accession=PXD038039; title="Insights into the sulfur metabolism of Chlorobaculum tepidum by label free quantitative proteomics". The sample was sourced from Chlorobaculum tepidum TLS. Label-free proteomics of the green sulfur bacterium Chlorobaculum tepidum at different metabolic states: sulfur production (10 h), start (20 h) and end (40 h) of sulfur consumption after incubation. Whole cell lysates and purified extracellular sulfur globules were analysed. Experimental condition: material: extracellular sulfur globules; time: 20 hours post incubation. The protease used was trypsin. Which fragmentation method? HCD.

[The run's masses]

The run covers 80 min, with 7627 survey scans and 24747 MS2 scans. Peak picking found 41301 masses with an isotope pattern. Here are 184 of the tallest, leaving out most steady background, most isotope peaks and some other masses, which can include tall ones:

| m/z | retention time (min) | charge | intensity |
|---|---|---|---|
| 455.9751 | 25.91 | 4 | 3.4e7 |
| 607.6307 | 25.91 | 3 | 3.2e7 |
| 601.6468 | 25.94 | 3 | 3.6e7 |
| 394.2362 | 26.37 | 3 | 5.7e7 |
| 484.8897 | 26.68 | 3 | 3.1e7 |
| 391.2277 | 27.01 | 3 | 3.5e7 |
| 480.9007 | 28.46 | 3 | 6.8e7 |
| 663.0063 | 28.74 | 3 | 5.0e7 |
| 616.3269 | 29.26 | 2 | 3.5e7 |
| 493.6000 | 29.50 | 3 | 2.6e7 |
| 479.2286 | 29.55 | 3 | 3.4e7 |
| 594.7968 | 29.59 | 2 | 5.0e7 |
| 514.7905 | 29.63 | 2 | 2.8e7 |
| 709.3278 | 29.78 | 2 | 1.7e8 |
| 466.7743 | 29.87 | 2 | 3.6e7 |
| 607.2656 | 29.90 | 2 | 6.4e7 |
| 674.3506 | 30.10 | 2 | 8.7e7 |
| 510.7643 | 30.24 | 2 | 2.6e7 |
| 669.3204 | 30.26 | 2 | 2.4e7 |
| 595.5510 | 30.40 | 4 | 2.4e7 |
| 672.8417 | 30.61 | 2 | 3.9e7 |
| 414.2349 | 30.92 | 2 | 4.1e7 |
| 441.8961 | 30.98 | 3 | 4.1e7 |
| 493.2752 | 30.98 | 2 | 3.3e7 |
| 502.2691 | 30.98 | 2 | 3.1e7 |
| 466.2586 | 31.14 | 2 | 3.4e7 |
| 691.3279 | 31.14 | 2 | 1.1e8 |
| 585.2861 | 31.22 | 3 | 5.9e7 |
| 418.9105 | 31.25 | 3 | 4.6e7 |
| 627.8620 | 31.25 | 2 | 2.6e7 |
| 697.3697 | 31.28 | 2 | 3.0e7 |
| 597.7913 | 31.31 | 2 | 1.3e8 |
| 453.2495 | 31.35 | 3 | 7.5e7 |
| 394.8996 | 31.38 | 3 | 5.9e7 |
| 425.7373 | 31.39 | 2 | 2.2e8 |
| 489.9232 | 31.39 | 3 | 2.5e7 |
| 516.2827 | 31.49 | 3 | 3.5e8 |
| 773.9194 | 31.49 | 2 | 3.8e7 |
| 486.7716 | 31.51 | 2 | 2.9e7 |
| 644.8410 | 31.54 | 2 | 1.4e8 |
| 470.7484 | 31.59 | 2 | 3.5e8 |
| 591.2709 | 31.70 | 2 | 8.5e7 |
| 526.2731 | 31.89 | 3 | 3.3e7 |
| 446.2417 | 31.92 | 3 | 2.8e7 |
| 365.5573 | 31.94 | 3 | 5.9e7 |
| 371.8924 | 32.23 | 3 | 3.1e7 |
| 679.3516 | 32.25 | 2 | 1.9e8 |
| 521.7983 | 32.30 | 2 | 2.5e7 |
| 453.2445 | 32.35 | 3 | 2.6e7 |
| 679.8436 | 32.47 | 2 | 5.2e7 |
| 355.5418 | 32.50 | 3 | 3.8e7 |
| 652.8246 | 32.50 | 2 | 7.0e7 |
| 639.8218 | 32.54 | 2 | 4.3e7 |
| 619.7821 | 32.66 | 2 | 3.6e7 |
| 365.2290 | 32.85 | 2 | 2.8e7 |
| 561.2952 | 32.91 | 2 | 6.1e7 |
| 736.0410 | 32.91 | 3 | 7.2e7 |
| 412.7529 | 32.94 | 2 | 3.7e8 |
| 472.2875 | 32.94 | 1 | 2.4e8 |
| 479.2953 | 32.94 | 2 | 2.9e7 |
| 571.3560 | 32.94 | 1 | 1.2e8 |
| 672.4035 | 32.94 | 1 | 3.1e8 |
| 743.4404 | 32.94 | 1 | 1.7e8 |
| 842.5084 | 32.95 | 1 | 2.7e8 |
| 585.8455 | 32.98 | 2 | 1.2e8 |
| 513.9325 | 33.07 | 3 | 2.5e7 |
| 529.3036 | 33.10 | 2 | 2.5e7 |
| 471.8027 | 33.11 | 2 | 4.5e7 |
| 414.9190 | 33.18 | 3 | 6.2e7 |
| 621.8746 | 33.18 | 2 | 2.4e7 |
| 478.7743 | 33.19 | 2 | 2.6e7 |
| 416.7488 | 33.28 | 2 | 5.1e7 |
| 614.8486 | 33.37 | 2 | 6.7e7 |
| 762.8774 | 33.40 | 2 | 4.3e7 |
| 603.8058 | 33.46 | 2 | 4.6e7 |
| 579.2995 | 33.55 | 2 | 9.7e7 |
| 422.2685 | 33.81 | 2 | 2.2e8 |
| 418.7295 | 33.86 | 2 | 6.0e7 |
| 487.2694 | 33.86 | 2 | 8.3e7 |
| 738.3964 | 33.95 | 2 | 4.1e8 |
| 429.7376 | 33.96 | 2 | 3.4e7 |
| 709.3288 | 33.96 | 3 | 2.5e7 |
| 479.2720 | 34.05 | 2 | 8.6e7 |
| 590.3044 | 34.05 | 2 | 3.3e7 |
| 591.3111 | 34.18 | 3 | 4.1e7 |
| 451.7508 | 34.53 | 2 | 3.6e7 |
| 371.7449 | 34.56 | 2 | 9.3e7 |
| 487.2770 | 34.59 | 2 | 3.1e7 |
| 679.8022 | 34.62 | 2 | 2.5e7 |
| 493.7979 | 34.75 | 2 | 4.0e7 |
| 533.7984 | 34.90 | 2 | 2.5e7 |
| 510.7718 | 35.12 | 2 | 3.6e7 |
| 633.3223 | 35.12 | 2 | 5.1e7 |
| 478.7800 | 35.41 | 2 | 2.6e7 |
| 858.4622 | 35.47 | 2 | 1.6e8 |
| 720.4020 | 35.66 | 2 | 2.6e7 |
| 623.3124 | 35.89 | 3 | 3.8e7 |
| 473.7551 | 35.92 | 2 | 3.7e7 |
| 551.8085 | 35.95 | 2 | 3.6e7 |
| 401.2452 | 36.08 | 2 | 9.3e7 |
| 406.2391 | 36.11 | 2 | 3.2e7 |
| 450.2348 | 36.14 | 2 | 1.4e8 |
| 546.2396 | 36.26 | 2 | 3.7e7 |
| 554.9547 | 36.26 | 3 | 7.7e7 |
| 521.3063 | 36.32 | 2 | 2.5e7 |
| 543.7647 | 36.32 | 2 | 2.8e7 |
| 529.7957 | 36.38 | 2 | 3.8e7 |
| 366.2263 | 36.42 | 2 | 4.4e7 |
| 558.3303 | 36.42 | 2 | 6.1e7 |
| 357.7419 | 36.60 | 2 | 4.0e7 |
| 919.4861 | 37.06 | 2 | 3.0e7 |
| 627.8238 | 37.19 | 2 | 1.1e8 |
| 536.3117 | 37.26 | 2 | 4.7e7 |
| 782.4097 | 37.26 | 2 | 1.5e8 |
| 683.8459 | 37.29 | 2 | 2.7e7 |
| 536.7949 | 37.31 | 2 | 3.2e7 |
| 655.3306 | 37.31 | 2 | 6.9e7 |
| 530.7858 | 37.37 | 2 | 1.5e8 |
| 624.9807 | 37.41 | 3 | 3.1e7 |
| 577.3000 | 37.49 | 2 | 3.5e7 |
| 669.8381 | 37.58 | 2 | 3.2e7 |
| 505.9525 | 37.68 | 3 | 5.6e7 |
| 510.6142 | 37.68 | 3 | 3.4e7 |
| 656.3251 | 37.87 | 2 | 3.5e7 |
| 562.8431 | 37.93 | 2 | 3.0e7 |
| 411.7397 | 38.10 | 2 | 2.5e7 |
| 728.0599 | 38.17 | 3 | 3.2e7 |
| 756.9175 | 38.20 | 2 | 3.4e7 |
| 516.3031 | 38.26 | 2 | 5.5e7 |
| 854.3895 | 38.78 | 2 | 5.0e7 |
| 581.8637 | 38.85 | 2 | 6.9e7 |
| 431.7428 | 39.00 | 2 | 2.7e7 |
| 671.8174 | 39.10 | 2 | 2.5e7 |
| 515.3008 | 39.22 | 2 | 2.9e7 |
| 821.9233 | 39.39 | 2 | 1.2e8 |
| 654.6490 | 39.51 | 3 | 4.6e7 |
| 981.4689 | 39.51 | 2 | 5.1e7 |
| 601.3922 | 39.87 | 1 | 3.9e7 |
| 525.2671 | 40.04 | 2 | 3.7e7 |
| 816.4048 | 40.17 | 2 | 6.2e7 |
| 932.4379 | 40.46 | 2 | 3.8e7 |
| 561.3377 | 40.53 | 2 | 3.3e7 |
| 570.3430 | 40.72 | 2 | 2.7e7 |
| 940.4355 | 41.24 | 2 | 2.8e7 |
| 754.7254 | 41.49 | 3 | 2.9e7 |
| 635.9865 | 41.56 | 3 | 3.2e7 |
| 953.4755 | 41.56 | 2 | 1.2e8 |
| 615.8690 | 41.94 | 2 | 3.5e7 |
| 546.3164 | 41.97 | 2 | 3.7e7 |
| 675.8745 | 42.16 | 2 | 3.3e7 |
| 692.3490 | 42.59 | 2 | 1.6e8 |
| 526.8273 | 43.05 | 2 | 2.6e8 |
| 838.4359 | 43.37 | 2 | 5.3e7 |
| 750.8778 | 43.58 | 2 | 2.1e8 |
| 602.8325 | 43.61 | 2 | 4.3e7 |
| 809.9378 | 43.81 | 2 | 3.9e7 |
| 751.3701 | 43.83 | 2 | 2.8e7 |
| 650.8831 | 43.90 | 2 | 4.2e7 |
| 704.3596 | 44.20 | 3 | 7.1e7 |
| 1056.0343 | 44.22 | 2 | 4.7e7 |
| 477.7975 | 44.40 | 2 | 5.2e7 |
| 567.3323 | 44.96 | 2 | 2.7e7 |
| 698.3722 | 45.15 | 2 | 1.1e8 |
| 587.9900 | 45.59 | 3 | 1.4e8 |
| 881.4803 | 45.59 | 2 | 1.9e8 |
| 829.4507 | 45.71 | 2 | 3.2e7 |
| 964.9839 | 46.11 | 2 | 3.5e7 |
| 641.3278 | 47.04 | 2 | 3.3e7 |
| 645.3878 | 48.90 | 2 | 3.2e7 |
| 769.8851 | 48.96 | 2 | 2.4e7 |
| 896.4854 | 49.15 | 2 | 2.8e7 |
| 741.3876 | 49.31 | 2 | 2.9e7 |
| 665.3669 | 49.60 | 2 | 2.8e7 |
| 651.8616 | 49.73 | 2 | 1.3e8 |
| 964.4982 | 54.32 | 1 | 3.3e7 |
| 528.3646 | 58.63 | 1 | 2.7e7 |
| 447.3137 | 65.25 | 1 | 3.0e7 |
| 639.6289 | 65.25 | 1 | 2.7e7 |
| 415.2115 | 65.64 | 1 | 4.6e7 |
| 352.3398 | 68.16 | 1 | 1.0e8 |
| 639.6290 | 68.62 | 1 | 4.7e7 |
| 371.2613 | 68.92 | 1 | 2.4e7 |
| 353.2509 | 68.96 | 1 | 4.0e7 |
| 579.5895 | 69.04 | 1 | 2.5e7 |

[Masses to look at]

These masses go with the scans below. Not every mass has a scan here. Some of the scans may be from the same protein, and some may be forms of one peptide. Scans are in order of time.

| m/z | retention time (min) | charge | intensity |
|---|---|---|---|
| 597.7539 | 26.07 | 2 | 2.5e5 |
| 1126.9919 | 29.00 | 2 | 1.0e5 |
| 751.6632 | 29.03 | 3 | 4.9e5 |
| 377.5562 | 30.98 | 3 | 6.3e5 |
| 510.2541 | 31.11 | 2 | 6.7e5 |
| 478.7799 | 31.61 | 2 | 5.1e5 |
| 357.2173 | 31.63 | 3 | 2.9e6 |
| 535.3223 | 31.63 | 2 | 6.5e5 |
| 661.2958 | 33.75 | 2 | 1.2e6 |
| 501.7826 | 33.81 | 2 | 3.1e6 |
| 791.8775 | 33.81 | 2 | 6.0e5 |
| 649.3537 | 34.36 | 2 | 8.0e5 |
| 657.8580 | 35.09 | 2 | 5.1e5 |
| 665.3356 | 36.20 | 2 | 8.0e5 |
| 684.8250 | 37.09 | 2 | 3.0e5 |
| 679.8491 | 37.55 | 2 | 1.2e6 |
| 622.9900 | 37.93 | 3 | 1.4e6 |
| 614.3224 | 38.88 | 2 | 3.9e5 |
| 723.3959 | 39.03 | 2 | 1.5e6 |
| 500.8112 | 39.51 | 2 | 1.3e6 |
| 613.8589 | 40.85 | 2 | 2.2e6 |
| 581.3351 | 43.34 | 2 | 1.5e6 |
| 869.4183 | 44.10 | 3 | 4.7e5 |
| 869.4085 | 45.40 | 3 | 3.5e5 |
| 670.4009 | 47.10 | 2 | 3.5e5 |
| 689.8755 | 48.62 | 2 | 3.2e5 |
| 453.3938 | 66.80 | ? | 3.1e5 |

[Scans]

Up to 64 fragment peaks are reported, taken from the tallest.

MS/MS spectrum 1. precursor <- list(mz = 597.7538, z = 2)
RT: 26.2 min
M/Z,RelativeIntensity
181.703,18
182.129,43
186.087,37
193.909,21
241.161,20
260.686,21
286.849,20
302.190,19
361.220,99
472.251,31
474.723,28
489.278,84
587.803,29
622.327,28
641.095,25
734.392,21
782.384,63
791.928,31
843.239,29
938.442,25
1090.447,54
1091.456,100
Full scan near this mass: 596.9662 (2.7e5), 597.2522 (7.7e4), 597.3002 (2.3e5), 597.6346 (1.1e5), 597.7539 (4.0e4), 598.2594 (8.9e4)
Peak identities: no ion series assigned
Sequence: unassigned

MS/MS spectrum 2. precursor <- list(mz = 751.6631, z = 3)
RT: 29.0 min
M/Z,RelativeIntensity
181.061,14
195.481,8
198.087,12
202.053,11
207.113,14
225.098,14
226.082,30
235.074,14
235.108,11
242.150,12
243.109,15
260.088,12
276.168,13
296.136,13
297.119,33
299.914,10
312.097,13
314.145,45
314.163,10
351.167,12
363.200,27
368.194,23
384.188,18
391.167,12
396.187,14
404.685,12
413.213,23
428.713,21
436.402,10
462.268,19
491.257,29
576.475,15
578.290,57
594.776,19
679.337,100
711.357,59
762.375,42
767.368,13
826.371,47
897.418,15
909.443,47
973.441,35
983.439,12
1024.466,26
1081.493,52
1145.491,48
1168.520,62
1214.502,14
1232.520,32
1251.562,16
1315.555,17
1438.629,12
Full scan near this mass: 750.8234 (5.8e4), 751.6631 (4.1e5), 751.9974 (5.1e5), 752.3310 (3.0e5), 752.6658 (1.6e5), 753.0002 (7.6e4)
Peak identities:
276.168: y2 +TR
363.200: y3 +S
491.257: y4 +Q
578.290: y5 +S
679.337: y6 +T
826.371: y7 +M[+15.9949]
973.441: y8 +F
1145.491: y10 +GD
1232.520: y11 +S
243.109: b2 +QN
314.145: b3 +A
413.213: b4 +V
762.375: y7-CH4SO
404.685: y7-H2O^2
909.443: y8-CH4SO
1024.466: y9-CH4SO
1081.493: y10-CH4SO
1168.520: y11-CH4SO
1214.502: y11-H2O
1315.555: y12-CH4SO
225.098: b2-H2O
226.082: b2-NH3
296.136: b3-H2O
297.119: b3-NH3
396.187: b4-NH3
235.074: internal M[+15.9949]S
260.088: internal SGD
Sequence: QNAVTTTSAM[+15.9949]SGDFM[+15.9949]TSQSTR
Certainty: very strong, 99%
Protein: GTP cyclohydrolase 1 (folE, Q8KEA8)

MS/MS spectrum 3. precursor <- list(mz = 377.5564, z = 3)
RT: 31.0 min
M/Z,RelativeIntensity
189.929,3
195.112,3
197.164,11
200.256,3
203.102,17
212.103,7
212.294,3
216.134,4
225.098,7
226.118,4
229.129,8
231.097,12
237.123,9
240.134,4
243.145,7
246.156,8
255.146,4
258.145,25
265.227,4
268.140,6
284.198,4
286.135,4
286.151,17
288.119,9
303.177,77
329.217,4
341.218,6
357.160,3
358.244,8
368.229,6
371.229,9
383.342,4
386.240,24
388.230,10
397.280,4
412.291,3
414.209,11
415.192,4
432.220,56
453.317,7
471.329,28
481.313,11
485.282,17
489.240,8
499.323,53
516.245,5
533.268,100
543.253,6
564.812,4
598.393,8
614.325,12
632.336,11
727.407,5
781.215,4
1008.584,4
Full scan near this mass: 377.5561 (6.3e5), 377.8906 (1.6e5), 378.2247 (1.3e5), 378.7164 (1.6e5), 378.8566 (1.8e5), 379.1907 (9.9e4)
Peak identities:
246.156: y2 +AR
303.177: y3 +G
432.220: y4 +E
533.268: y5 +T
632.336: y6 +V
216.134: b2 +KS
386.240: b4 +GL
499.323: b5 +L
598.393: b6 +V
229.129: y2-NH3
286.151: y3-NH3
414.209: y4-H2O
415.192: y4-NH3
516.245: y5-NH3
614.325: y6-H2O
727.407: y7-H2O
255.146: b3-H2O
368.229: b4-H2O
481.313: b5-H2O
341.218: b7-H2O^2
358.244: a4
471.329: a5
203.102: internal TE-CO
231.097: internal TE
240.134: internal SGL-H2O
258.145: internal SGL
284.198: internal GLL
288.119: internal TEG
371.229: internal SGLL
Sequence: KSGLLVTEGAR
Certainty: very strong, 99%
Protein: succinate dehydrogenase (CT2042, Q8KAV9)

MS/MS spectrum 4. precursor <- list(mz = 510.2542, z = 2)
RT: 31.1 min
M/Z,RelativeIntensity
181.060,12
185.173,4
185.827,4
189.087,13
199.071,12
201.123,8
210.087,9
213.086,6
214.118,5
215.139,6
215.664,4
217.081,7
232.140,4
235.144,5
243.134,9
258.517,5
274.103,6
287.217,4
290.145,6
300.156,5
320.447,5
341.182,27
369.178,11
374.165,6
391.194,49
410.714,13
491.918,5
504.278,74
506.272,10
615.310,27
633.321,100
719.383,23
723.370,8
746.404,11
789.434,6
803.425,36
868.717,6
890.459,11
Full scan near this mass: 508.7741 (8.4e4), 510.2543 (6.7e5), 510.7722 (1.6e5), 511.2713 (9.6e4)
Peak identities:
290.145: y2 +DR
391.194: y3 +T
504.278: y4 +I
633.321: y5 +E
746.404: y6 +L
803.425: y7 +G
890.459: y8 +S
217.081: b2 +ES
274.103: b3 +G
374.165: y3-NH3
615.310: y5-H2O
199.071: b2-H2O
369.178: b4-H2O
189.087: a2
215.139: internal IT
243.134: internal LE
300.156: internal GLE
Sequence: ESGLEITDR
Certainty: very strong, 99%
Protein: Isoleucine--tRNA ligase (ileS, Q8KFL5)

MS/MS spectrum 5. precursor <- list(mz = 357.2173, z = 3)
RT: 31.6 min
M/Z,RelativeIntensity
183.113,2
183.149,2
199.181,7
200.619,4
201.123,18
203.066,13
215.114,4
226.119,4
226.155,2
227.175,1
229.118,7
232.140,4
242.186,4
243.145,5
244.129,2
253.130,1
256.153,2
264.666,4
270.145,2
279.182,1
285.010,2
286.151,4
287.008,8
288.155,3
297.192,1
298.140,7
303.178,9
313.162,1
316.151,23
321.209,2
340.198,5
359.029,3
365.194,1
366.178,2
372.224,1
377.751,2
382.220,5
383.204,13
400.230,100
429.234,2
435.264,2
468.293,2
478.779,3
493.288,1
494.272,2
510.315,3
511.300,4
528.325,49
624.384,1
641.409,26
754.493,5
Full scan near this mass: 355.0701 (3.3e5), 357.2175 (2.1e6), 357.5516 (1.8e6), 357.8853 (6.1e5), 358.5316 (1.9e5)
Peak identities:
232.140: y2 +GR
303.178: y3 +A
400.230: y4 +P
200.619: y4^2
528.325: y5 +K
264.666: y5^2
641.409: y6 +I
321.209: y6^2
754.493: y7 +L
377.751: y7^2
435.264: y8^2 +D
478.779: y9^2 +S
201.123: b2 +LS
316.151: b3 +D
429.234: b4 +L
215.114: y2-NH3
286.151: y3-NH3
382.220: y4-H2O
383.204: y4-NH3
511.300: y5-NH3
256.153: y5-NH3^2
624.384: y6-NH3
183.113: b2-H2O
298.140: b3-H2O
288.155: a3
199.181: internal LI-CO
203.066: internal SD
226.119: internal PAG
226.155: internal KP
227.175: internal LI
229.118: internal DL
242.186: internal IK
297.192: internal KPA
Sequence: LSDLIKPAGR
Certainty: very strong, 99%
Protein: Oxaloacetate decarboxylase, alpha subunit (oadA, Q8KE56)

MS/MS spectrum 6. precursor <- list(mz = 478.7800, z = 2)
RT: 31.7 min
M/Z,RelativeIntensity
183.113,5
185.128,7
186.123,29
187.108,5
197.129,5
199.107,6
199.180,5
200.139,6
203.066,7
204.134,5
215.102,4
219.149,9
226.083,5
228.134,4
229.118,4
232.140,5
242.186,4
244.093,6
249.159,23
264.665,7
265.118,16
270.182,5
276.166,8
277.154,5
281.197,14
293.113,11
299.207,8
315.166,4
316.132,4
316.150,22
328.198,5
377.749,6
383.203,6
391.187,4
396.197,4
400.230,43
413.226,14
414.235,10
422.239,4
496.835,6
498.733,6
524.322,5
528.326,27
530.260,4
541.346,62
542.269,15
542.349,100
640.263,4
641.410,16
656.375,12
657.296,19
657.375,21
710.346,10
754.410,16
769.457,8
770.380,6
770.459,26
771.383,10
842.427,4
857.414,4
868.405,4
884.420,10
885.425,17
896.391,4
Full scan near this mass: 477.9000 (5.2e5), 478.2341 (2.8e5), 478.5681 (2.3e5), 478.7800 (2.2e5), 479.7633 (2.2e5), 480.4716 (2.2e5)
Relative to scan 5, this peptide measures about 113.08 Da lighter. The two peak together, so the shorter may have broken off the longer in the ion source. The peaks in common include scan 5's y2, y4, y5, y5^2, y6 and y7^2. Moved by the same mass: scan 5's b3 to 203.066 (b2 here), b4 to 316.150 (b3 here).
Peak identities:
232.140: y2 +GR
400.230: y4 +PA
528.326: y5 +K
264.665: y5^2
641.410: y6 +I
377.749: y7^2 +L
203.066: b2 +SD
316.150: b3 +L
383.203: y4-NH3
Sequence: SDLIKPAGR
Certainty: very strong, 99%
Protein: Oxaloacetate decarboxylase, alpha subunit (oadA, Q8KE56)

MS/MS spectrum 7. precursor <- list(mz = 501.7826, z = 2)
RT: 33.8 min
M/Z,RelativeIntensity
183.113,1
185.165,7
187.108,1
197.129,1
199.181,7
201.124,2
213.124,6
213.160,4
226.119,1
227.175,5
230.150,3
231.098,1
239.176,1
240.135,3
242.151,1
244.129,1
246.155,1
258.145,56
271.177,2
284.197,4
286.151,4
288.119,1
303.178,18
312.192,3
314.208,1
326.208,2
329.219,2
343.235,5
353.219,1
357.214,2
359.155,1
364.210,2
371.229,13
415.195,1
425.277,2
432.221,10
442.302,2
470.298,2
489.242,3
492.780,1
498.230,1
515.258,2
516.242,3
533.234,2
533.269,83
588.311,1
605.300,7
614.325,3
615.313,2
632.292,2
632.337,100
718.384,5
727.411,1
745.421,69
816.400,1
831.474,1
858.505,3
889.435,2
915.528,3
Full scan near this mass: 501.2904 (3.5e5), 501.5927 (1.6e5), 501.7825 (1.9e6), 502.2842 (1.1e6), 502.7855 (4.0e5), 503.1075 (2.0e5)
Relative to scan 3, this peptide measures about 128.10 Da lighter. The peaks in common include scan 3's y2, y3, y4, y5 and y6. Moved by the same mass: scan 3's b4 to 258.145 (b3 here), b5 to 371.229 (b4 here), b6 to 470.298 (b5 here).
Peak identities:
246.155: y2 +AR
303.178: y3 +G
432.221: y4 +E
533.269: y5 +T
632.337: y6 +V
745.421: y7 +L
858.505: y8 +L
915.528: y9 +G
258.145: b3 +SGL
371.229: b4 +L
470.298: b5 +V
286.151: y3-NH3
415.195: y4-NH3
515.258: y5-H2O
516.242: y5-NH3
614.325: y6-H2O
615.313: y6-NH3
727.411: y7-H2O
364.210: y7-H2O^2
240.135: b3-H2O
353.219: b4-H2O
230.150: a3
343.235: a4
442.302: a5
492.780: p-H2O^2
183.113: internal VT-H2O
185.165: internal LV-CO
199.181: internal LL-CO
201.124: internal VT
213.160: internal LV
227.175: internal LL
231.098: internal TE
288.119: internal TEG
314.208: internal LVT
359.155: internal TEGA
Sequence: SGLLVTEGAR
Certainty: very strong, 99%
Protein: succinate dehydrogenase (CT2042, Q8KAV9)
Probably mixed in: GIILAGGSGTR, 2+, precursor 501.29. Ions: b3 284.197, y7 605.300, y8 718.384, y9 831.474

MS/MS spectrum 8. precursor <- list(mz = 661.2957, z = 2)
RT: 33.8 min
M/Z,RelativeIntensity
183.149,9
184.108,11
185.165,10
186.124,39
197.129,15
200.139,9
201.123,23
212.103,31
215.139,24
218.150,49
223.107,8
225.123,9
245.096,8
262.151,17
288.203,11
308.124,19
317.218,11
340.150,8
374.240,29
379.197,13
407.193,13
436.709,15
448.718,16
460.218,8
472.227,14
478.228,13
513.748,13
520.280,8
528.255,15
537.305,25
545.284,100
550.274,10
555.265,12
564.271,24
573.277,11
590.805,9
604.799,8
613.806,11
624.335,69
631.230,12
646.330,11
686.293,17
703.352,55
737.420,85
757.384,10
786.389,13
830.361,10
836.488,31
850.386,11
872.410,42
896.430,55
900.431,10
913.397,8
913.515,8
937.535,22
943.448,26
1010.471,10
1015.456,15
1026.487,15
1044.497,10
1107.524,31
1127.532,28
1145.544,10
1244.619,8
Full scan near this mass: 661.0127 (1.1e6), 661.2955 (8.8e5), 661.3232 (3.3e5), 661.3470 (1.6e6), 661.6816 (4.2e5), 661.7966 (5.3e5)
Peak identities:
262.151: y2 +SR
545.284: y4 +PW
646.330: y5 +T
703.352: y6 +G
850.386: y7 +M[+15.9949]
528.255: y4-NH3
786.389: y7-CH4SO
900.431: y8-CH4SO
1015.456: y9-CH4SO
225.123: b2-H2O
340.150: b3-H2O
215.139: a2
Sequence: ELDNM[+15.9949]GTPWSR
Certainty: very strong, 99%
Protein: succinate dehydrogenase (CT2042, Q8KAV9)
Probably mixed in: IKDREDDATTVISYGVAK, 3+, precursor 661.01. Ions: y2 218.150, y3 317.218, y4 374.240, y5 537.305, y6 624.335, y7 737.420, b6 757.384, y8 836.488, b7 872.410, y9 937.535, b8 943.448, b9 1044.497, b10 1145.544, b11 1244.619

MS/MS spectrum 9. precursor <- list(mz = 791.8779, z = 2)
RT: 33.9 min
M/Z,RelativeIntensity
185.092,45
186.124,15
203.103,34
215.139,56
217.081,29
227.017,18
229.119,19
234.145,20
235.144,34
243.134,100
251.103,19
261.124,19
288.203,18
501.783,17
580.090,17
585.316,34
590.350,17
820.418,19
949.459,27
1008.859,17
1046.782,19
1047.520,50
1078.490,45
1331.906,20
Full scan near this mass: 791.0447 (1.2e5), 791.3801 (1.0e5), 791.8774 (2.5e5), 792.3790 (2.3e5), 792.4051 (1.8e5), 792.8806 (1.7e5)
Peak identities:
234.145: y2 +SK
590.350: y6
1078.490: y10
243.134: b2 +IE
215.139: a2
Sequence: IEYVEDEDGSVISK
Certainty: strong, 90%
Protein: Isoleucine--tRNA ligase (ileS, Q8KFL5)

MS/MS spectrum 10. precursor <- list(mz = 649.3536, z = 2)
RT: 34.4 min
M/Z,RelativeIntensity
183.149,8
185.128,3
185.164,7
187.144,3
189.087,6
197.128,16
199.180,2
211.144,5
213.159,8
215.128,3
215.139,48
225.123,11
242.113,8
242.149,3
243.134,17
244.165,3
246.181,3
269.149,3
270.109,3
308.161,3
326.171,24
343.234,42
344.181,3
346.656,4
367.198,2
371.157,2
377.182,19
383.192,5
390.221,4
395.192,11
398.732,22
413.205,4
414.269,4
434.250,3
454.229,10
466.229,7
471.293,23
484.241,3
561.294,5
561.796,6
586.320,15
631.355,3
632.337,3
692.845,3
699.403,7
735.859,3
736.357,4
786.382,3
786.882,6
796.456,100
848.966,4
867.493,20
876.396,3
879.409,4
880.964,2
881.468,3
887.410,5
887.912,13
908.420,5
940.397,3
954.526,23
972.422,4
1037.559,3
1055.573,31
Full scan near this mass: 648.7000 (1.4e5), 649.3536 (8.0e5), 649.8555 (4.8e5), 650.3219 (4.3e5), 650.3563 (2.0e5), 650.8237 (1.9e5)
Peak identities:
246.181: y2 +VK
343.234: y3 +P
414.269: y4 +A
471.293: y5 +G
586.320: y6 +D
699.403: y7 +I
796.456: y8 +P
398.732: y8^2
867.493: y9 +A
434.250: y9^2
954.526: y10 +S
1055.573: y11 +T
243.134: b2 +EL
344.181: b3 +T
390.221: y8-NH3^2
1037.559: y11-H2O
225.123: b2-H2O
326.171: b3-H2O
413.205: b4-H2O
484.241: b5-H2O
215.139: a2
183.149: internal PI-CO
189.087: internal TS
197.128: internal PV
211.144: internal PI
383.192: internal PIDG
454.229: internal PIDGA
Sequence: ELTSAPIDGAPVK
Certainty: very strong, 99%
Protein: Uncharacterized protein (CT1924, Q8KB65)

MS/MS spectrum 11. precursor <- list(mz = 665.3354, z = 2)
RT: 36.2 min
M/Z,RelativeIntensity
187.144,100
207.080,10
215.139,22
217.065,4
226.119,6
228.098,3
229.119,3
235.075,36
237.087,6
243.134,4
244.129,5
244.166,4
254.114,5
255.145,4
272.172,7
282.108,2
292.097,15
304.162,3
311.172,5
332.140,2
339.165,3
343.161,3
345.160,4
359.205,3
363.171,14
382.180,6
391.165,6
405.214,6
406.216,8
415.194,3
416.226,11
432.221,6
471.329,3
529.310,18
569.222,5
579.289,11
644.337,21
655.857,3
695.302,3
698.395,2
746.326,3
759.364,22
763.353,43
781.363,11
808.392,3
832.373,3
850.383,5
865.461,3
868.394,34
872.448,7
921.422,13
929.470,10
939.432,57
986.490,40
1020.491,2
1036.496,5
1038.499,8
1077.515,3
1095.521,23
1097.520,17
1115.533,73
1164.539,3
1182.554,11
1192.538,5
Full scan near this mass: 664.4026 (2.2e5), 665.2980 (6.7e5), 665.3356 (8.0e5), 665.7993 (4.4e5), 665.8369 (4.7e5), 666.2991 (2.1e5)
Peak identities:
272.172: y2 +PR
359.205: y3 +S
416.226: y4 +G
529.310: y5 +L
644.337: y6 +D
759.364: y7 +D
872.448: y8 +L
929.470: y9 +G
986.490: y10 +G
1115.533: y11 +E
215.139: b2 +TI
255.145: y2-NH3
1097.520: y11-H2O
187.144: a2
229.119: internal LD
243.134: internal IE
343.161: internal GGLD
Sequence: TIEGGLDDLGSPR
Certainty: very strong, 99%
Protein: Uncharacterized protein (CT1924, Q8KB65)

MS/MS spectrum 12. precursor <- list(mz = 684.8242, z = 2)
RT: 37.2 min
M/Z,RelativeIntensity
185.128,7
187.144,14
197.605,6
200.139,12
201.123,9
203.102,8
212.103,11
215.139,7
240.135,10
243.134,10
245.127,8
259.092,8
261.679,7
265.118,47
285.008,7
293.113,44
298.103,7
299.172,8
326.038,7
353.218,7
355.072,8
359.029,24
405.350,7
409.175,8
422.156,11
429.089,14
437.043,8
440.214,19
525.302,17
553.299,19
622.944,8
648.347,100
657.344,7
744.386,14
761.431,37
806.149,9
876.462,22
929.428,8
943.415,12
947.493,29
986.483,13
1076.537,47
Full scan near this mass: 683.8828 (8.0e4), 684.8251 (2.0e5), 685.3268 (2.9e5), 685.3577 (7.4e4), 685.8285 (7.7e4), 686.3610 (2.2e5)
Peak identities:
648.347: y5
761.431: y6 +I
876.462: y7 +D
947.493: y8 +A
1076.537: y9 +E
293.113: b2 +YE
422.156: b3 +E
265.118: a2
245.127: internal PF
259.092: internal EE
Sequence: YEEADIPFTQR
Certainty: very strong, 99%
Protein: Isoleucine--tRNA ligase (ileS, Q8KFL5)

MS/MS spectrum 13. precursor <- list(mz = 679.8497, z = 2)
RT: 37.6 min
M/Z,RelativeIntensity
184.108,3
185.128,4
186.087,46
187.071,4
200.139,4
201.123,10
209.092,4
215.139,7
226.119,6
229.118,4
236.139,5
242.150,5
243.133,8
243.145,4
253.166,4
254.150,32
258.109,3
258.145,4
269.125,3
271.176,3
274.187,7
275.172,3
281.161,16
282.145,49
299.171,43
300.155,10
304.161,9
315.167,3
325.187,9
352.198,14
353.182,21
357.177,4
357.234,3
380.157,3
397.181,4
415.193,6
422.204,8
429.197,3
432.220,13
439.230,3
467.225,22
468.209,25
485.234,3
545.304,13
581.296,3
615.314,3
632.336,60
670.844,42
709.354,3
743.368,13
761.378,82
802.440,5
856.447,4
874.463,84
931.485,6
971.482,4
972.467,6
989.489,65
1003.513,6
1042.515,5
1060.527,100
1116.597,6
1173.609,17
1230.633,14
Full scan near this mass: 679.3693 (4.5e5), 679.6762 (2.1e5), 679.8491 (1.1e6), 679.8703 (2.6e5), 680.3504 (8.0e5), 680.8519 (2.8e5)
Peak identities:
304.161: y2 +ER
432.220: y3 +Q
545.304: y4 +L
632.336: y5 +S
761.378: y6 +E
874.463: y7 +I
989.489: y8 +D
1060.527: y9 +A
1173.609: y10 +I
1230.633: y11 +G
186.087: b2 +QG
299.171: b3 +I
485.234: b5 +AD
415.193: y3-NH3
615.314: y5-NH3
743.368: y6-H2O
856.447: y7-H2O
971.482: y8-H2O
972.467: y8-NH3
1042.515: y9-H2O
281.161: b3-H2O
282.145: b3-NH3
352.198: b4-H2O
353.182: b4-NH3
467.225: b5-H2O
468.209: b5-NH3
581.296: b6-NH3
709.354: b7-H2O
271.176: a3
670.844: p-H2O^2
185.128: internal IA
187.071: internal AD
201.123: internal SL
215.139: internal IE-CO
229.118: internal DI
242.150: internal LQ
243.133: internal IE
258.109: internal QE
300.155: internal IAD
357.177: internal GIAD
429.197: internal ADIE
Sequence: QGIADIESLQER
Certainty: very strong, 99%
Protein: succinate dehydrogenase (CT2042, Q8KAV9)

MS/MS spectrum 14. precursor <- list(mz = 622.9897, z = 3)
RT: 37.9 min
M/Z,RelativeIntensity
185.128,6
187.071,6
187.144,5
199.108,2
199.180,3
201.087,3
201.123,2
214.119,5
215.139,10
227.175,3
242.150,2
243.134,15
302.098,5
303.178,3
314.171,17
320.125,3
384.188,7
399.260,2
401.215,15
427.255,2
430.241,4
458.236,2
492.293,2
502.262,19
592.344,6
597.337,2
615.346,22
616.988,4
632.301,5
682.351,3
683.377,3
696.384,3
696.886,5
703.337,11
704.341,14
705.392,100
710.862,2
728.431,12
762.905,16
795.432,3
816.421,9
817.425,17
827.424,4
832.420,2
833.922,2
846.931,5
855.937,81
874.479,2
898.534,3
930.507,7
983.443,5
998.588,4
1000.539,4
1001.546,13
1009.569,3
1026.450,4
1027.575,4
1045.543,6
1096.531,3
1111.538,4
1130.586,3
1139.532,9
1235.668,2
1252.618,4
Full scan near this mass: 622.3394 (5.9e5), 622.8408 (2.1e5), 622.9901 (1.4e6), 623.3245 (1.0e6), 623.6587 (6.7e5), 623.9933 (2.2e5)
Peak identities:
401.215: y3 +PER
502.262: y4 +T
615.346: y5 +L
728.431: y6 +L
898.534: y8 +GL
1027.575: y9 +E
592.344: y10^2 +R
705.392: y12^2 +PE
762.905: y13^2 +D
827.424: y14^2 +E
855.937: y15^2 +G
214.119: b3 +GVG
1026.450: b10
1139.532: b11 +L
1252.618: b12 +L
846.931: b16^2
384.188: y3-NH3
597.337: y5-H2O
1009.569: y9-H2O
696.384: y12-H2O^2
1111.538: a11
616.988: p-H2O^3
187.071: internal GE
187.144: internal LT-CO
199.108: internal TP
199.180: internal LL-CO
215.139: internal LT
227.175: internal LL
302.098: internal GED
682.351: internal PEREGL
Sequence: GVGEDPEREGLLLTPER
Certainty: very strong, 99%
Protein: GTP cyclohydrolase 1 (folE, Q8KEA8)

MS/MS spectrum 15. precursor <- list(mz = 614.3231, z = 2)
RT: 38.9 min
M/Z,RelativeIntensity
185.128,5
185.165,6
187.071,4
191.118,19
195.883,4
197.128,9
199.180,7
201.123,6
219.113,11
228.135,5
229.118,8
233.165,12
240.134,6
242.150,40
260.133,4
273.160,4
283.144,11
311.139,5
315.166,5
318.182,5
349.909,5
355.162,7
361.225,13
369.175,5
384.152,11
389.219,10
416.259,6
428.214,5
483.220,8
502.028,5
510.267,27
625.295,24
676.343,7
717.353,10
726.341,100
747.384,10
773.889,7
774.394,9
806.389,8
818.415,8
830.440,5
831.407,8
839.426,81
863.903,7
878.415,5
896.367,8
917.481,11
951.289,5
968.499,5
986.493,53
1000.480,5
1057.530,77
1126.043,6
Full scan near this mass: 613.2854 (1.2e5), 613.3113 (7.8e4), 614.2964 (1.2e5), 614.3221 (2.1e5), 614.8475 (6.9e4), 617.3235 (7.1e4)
Peak identities:
510.267: y4
625.295: y5 +D
726.341: y6 +T
839.426: y7 +I
986.493: y8 +F
1057.530: y9 +A
242.150: b3 +AVA
389.219: b4 +F
355.162: y6-NH3^2
361.225: a4
191.118: internal AF-CO
219.113: internal AF
318.182: internal VAF
Sequence: AVAFITDTAYR
Certainty: very strong, 99%
Protein: 6-phosphogluconolactonase (pgl, Q8KBB8)

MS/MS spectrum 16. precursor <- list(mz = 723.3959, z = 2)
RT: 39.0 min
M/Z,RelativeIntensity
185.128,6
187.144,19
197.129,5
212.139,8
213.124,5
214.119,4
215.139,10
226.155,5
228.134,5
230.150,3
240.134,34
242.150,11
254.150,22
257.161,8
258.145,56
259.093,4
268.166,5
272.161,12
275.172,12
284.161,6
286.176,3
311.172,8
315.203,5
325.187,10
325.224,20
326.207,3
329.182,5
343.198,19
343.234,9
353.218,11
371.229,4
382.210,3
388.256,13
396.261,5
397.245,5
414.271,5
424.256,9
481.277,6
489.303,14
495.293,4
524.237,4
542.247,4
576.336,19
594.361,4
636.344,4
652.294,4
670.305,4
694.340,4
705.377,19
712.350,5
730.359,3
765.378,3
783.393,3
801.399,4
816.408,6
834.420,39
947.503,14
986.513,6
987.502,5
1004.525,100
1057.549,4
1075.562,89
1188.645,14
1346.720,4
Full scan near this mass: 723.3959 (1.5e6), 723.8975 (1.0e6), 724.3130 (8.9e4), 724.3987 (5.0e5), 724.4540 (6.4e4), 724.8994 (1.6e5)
Peak identities:
275.172: y2 +QK
388.256: y3 +L
489.303: y4 +T
576.336: y5 +S
705.377: y6 +E
834.420: y7 +E
947.503: y8 +L
1004.525: y9 +G
1075.562: y10 +A
1188.645: y11 +L
1346.720: y13 +GT
258.145: b3 +VGT
371.229: b4 +L
257.161: y2-H2O
816.408: y7-H2O
986.513: y9-H2O
987.502: y9-NH3
1057.549: y10-H2O
636.344: y12-H2O^2
240.134: b3-H2O
353.218: b4-H2O
424.256: b5-H2O
481.277: b6-H2O
594.361: b7-H2O
230.150: a3
343.234: a4
185.128: internal LA
187.144: internal TL-CO
197.129: internal TL-H2O
215.139: internal TL
242.150: internal LQ
254.150: internal GTL-H2O
259.093: internal EE
268.166: internal TLA-H2O
272.161: internal GTL
286.176: internal TLA
325.187: internal TLQ-H2O
343.198: internal TLQ
Sequence: VGTLAGLEESTLQK
Certainty: very strong, 99%
Protein: Phosphoserine phosphatase (serB, Q8KFZ7)

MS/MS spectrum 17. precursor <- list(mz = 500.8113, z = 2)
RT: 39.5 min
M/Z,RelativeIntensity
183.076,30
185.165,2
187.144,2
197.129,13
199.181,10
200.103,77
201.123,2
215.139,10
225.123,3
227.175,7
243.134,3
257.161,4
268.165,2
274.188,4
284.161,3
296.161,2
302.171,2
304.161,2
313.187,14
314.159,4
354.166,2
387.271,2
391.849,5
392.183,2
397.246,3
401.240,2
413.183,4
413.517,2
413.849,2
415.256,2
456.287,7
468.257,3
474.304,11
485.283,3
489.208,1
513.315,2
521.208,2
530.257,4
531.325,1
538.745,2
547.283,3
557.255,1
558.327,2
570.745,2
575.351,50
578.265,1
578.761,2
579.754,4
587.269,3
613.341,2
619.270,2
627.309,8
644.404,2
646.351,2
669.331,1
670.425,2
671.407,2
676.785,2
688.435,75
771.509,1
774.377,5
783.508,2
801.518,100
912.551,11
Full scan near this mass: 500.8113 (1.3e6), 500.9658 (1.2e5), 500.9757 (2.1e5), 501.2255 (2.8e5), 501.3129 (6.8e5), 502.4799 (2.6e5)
Peak identities:
274.188: y2 +VR
387.271: y3 +L
474.304: y4 +S
575.351: y5 +T
688.435: y6 +I
801.518: y7 +I
200.103: b2 +AQ
313.187: b3 +I
257.161: y2-NH3
558.327: y5-NH3
670.425: y6-H2O
671.407: y6-NH3
783.508: y7-H2O
912.551: y8-NH3
183.076: b2-NH3
296.161: b3-NH3
187.144: internal IT-CO
197.129: internal IT-H2O
199.181: internal II-CO
201.123: internal SL
215.139: internal IT
227.175: internal II
284.161: internal ITS-H2O
302.171: internal ITS
401.240: internal TSLV
415.256: internal IITS
Sequence: AQIITSLVR
Certainty: very strong, 99%
Protein: Isoleucine--tRNA ligase (ileS, Q8KFL5)

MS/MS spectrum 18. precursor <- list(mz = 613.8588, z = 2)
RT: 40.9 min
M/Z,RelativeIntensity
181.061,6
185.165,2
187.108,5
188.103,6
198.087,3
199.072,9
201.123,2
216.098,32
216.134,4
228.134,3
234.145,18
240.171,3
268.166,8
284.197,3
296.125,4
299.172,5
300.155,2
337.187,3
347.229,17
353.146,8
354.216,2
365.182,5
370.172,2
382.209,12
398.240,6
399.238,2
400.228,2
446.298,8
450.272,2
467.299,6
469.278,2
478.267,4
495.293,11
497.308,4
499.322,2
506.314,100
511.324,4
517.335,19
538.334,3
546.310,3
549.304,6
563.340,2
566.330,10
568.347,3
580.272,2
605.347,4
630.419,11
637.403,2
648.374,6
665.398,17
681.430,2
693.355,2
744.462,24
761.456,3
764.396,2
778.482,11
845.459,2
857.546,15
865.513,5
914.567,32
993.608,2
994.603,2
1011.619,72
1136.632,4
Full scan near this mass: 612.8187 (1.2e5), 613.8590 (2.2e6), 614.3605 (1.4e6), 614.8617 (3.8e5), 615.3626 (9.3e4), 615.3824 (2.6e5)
Peak identities:
234.145: y2 +SK
347.229: y3 +L
446.298: y4 +V
517.335: y5 +A
630.419: y6 +I
744.462: y7 +N
857.546: y8 +L
914.567: y9 +G
1011.619: y10 +P
506.314: y10^2
563.340: y11^2 +N
216.098: b2 +TN
370.172: b4 +PG
216.134: y2-H2O
499.322: y5-H2O
993.608: y10-H2O
994.603: y10-NH3
497.308: y10-H2O^2
198.087: b2-H2O
199.072: b2-NH3
296.125: b3-NH3
353.146: b4-NH3
580.272: b6-NH3
693.355: b7-NH3
764.396: b8-NH3
188.103: a2
605.347: p-NH3^2
201.123: internal LS
228.134: internal LN
268.166: internal PGL
284.197: internal IAV
299.172: internal NIA
382.209: internal NPGL
398.240: internal GLNI
495.293: internal PGLNI
566.330: internal PGLNIA
Sequence: TNPGLNIAVLSK
Certainty: very strong, 99%
Protein: succinate dehydrogenase (CT2042, Q8KAV9)

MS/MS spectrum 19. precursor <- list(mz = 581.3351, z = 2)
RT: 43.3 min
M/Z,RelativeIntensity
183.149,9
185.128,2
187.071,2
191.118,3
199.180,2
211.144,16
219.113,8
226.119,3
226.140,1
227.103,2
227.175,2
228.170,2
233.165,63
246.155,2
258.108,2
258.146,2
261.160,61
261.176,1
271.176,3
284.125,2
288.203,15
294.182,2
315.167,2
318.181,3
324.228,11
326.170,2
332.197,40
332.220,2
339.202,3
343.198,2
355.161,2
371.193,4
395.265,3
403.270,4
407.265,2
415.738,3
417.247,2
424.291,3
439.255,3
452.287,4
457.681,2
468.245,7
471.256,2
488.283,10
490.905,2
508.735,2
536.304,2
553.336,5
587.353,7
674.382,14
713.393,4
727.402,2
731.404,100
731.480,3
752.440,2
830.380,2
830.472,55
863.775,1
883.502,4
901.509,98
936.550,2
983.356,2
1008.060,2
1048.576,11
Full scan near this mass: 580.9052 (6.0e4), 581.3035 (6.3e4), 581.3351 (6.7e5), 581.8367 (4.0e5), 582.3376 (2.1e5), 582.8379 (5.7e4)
Peak identities:
288.203: y2 +LR
417.247: y3 +E
587.353: y5 +VA
294.182: y5^2
731.404: y7 +GS
830.472: y8 +V
415.738: y8^2
901.509: y9 +A
1048.576: y10 +F
261.160: b2 +LF
332.197: b3 +A
488.283: b5 +VG
674.382: b7 +SV
271.176: y2-NH3
471.256: y4-NH3
713.393: y7-H2O
883.502: y9-H2O
233.165: a2
191.118: internal FA-CO
219.113: internal FA
258.146: internal SVA
315.167: internal AVGS
318.181: internal FAV
343.198: internal VGSV
Sequence: LFAVGSVAELR
Certainty: very strong, 99%
Protein: Isoleucine--tRNA ligase (ileS, Q8KFL5)

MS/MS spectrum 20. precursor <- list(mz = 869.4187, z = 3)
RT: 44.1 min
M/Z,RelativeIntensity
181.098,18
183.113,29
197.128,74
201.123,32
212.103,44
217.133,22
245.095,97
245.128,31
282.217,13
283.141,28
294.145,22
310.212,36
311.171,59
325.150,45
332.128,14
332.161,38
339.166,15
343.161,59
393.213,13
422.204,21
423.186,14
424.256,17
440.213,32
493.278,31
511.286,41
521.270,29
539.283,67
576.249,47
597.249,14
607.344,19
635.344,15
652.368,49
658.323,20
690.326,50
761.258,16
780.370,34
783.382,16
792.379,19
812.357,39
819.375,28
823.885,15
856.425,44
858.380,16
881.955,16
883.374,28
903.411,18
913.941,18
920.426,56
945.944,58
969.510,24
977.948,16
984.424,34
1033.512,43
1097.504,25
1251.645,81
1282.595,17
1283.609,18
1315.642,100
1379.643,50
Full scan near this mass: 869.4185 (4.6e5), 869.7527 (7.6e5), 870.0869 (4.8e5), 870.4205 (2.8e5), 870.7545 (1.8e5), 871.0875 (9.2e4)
Peak identities:
597.249: y4
883.374: y7 +ANT
984.424: y8 +T
1097.504: y9 +L
1282.595: y12 +GGA
1379.643: y13 +P
690.326: y13^2
977.948: y18^2
343.161: b3 +EVN
440.213: b4 +P
539.283: b5 +V
652.368: b6 +I
945.944: y18-CH4SO^2
325.150: b3-H2O
422.204: b4-H2O
423.186: b4-NH3
521.270: b5-H2O
635.344: b6-NH3
201.123: a2
511.286: a5
212.103: internal PGG
283.141: internal PGGA
310.212: internal PVI
311.171: internal VNP
332.128: internal SPM[+15.9949]
332.161: internal PFS
424.256: internal NPVI
576.249: internal PFSPM[+15.9949]
1283.609: y12 isotope
Sequence: EVNPVIPFSPM[+15.9949]PGGALTANTQM[+31.9898]MR
Certainty: very weak, 20%
Competing matches: EVNPVIPFSPM[+15.9949]PGGALTANTQMM[+31.9898]R (very weak, 15%); EVNPVIPFSP[+15.9949]MPGGALTANTQM[+31.9898]MR (very weak, 5%); another sequence or form (weak, 60%)
Protein: Oxaloacetate decarboxylase, alpha subunit (oadA, Q8KE56), if the peptide is right

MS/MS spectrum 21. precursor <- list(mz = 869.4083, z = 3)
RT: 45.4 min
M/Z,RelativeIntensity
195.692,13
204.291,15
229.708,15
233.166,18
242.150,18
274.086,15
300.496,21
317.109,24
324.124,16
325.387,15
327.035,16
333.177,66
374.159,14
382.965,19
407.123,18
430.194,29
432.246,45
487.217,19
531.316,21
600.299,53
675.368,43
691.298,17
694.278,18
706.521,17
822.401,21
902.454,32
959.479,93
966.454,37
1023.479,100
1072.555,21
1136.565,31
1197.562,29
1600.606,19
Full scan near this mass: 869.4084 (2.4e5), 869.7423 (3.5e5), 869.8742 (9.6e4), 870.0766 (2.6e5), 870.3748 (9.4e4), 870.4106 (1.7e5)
Peak identities:
333.177: y3 +GEK
432.246: y4 +V
531.316: y5 +V
675.368: y7 +GS
822.401: y8 +M[+15.9949]
966.454: y10 +GS
1023.479: y11 +G
1136.565: y12 +I
430.194: b5
600.299: b7 +AV
902.454: y10-CH4SO
959.479: y11-CH4SO
317.109: internal GGSD
407.123: internal SGM[+15.9949]D
Sequence: LGGSDAVISGM[+15.9949]DFGFIGGSM[+15.9949]GSVVGEK
Certainty: strong, 90%
Protein: Acetyl-coenzyme A carboxylase carboxyl transferase subunit beta (accD, Q8KC71)

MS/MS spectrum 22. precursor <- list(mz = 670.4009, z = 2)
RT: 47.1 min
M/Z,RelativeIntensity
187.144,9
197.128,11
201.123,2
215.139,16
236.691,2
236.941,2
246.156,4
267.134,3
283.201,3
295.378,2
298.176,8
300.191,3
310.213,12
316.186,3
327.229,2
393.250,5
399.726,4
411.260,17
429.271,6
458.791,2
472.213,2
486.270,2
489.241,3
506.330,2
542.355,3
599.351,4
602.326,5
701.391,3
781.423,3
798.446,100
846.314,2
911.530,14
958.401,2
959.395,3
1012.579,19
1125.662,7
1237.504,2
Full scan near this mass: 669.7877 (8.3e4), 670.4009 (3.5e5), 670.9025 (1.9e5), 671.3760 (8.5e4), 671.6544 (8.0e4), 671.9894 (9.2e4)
Peak identities:
246.156: y2 +AR
489.241: y4 +NE
602.326: y5 +I
701.391: y6 +V
798.446: y7 +P
399.726: y7^2
911.530: y8 +L
1012.579: y9 +T
1125.662: y10 +L
215.139: b2 +LT
429.271: b4 +LT
542.355: b5 +L
472.213: y4-NH3
781.423: y7-NH3
197.128: b2-H2O
310.213: b3-H2O
411.260: b4-H2O
187.144: a2
298.176: internal TLT-H2O
316.186: internal TLT
Sequence: LTLTLPVINEAR
Certainty: very strong, 99%
Protein: 6-phosphogluconolactonase (pgl, Q8KBB8)

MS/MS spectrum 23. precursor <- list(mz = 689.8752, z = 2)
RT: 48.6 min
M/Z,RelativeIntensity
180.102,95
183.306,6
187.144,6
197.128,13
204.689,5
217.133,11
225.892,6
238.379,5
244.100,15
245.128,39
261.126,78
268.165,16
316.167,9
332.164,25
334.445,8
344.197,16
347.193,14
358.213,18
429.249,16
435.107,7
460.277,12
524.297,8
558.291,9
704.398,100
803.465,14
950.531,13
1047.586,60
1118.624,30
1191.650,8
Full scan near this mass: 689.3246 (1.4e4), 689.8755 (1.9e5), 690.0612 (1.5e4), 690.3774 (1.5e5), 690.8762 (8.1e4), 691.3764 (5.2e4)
Peak identities:
347.193: y3 +AEK
460.277: y4 +I
704.398: y6 +PF
803.465: y7 +V
950.531: y8 +F
1047.586: y9 +P
524.297: y9^2
1118.624: y10 +A
261.126: b2 +LM[+15.9949]
332.164: b3 +A
197.128: b2-CH4SO
268.165: b3-CH4SO
217.133: internal PF-CO
245.128: internal PF
316.167: internal APF
344.197: internal PFV
358.213: internal PFI
429.249: internal PFIA
558.291: internal PFIAE
Sequence: LM[+15.9949]APFVPFIAEK
Certainty: very strong, 99%
Protein: Isoleucine--tRNA ligase (ileS, Q8KFL5)

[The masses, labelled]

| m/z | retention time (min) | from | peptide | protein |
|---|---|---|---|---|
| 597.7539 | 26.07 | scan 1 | not assigned | - |
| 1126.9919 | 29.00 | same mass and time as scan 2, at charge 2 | QNAVTTTSAM[+15.9949]SGDFM[+15.9949]TSQSTR | folE |
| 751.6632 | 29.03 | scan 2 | QNAVTTTSAM[+15.9949]SGDFM[+15.9949]TSQSTR | folE |
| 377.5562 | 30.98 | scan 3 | KSGLLVTEGAR | succinate dehydrogenase (Q8KAV9) |
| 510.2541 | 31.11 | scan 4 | ESGLEITDR | ileS |
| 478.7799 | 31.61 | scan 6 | SDLIKPAGR | oadA |
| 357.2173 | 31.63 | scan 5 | LSDLIKPAGR | oadA |
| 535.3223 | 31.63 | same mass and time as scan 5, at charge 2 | LSDLIKPAGR | oadA |
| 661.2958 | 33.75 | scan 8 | ELDNM[+15.9949]GTPWSR | succinate dehydrogenase (Q8KAV9) |
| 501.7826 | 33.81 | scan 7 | SGLLVTEGAR | succinate dehydrogenase (Q8KAV9) |
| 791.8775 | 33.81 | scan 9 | IEYVEDEDGSVISK | ileS |
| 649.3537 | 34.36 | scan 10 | ELTSAPIDGAPVK | Uncharacterized protein (Q8KB65) |
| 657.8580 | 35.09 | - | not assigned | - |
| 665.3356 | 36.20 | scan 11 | TIEGGLDDLGSPR | Uncharacterized protein (Q8KB65) |
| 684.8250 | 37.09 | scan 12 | YEEADIPFTQR | ileS |
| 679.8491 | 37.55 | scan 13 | QGIADIESLQER | succinate dehydrogenase (Q8KAV9) |
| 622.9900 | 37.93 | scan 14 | GVGEDPEREGLLLTPER | folE |
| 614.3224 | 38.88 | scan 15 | AVAFITDTAYR | pgl |
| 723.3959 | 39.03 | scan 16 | VGTLAGLEESTLQK | serB |
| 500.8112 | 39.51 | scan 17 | AQIITSLVR | ileS |
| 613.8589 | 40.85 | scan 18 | TNPGLNIAVLSK | succinate dehydrogenase (Q8KAV9) |
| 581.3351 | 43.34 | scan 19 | LFAVGSVAELR | ileS |
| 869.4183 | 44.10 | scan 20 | EVNPVIPFSPM[+15.9949]PGGALTANTQM[+31.9898]MR (only a guess) | oadA, if the peptide is right |
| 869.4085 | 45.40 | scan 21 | LGGSDAVISGM[+15.9949]DFGFIGGSM[+15.9949]GSVVGEK | accD |
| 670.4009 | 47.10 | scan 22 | LTLTLPVINEAR | pgl |
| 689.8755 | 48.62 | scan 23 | LM[+15.9949]APFVPFIAEK | ileS |
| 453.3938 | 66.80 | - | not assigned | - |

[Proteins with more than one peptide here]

- Scans 2 and 14: 2 peptides of GTP cyclohydrolase 1 (folE, Q8KEA8). These scans cover residues 54-70 and 194-214 of its 224 residues.
- Scans 3, 7, 8, 13 and 18: 5 peptides of succinate dehydrogenase (CT2042, Q8KAV9). These scans cover residues 25-36, 97-107, 240-250 and 464-475 of its 567 residues.
- Scans 4, 9, 12, 17, 19 and 23: 6 peptides of Isoleucine--tRNA ligase (ileS, Q8KFL5). These scans cover residues 488-498, 697-707, 787-798, 839-847, 893-906 and 1014-1022 of its 1084 residues.
- Scans 5 and 6: 2 peptides of Oxaloacetate decarboxylase, alpha subunit (oadA, Q8KE56). These scans cover residues 496-505 of its 627 residues. Scan 20 may belong here too.
- Scans 10 and 11: 2 peptides of Uncharacterized protein (CT1924, Q8KB65). These scans cover residues 35-47 and 215-227 of its 287 residues.
- Scans 15 and 22: 2 peptides of 6-phosphogluconolactonase (pgl, Q8KBB8). These scans cover residues 19-29 and 211-222 of its 267 residues.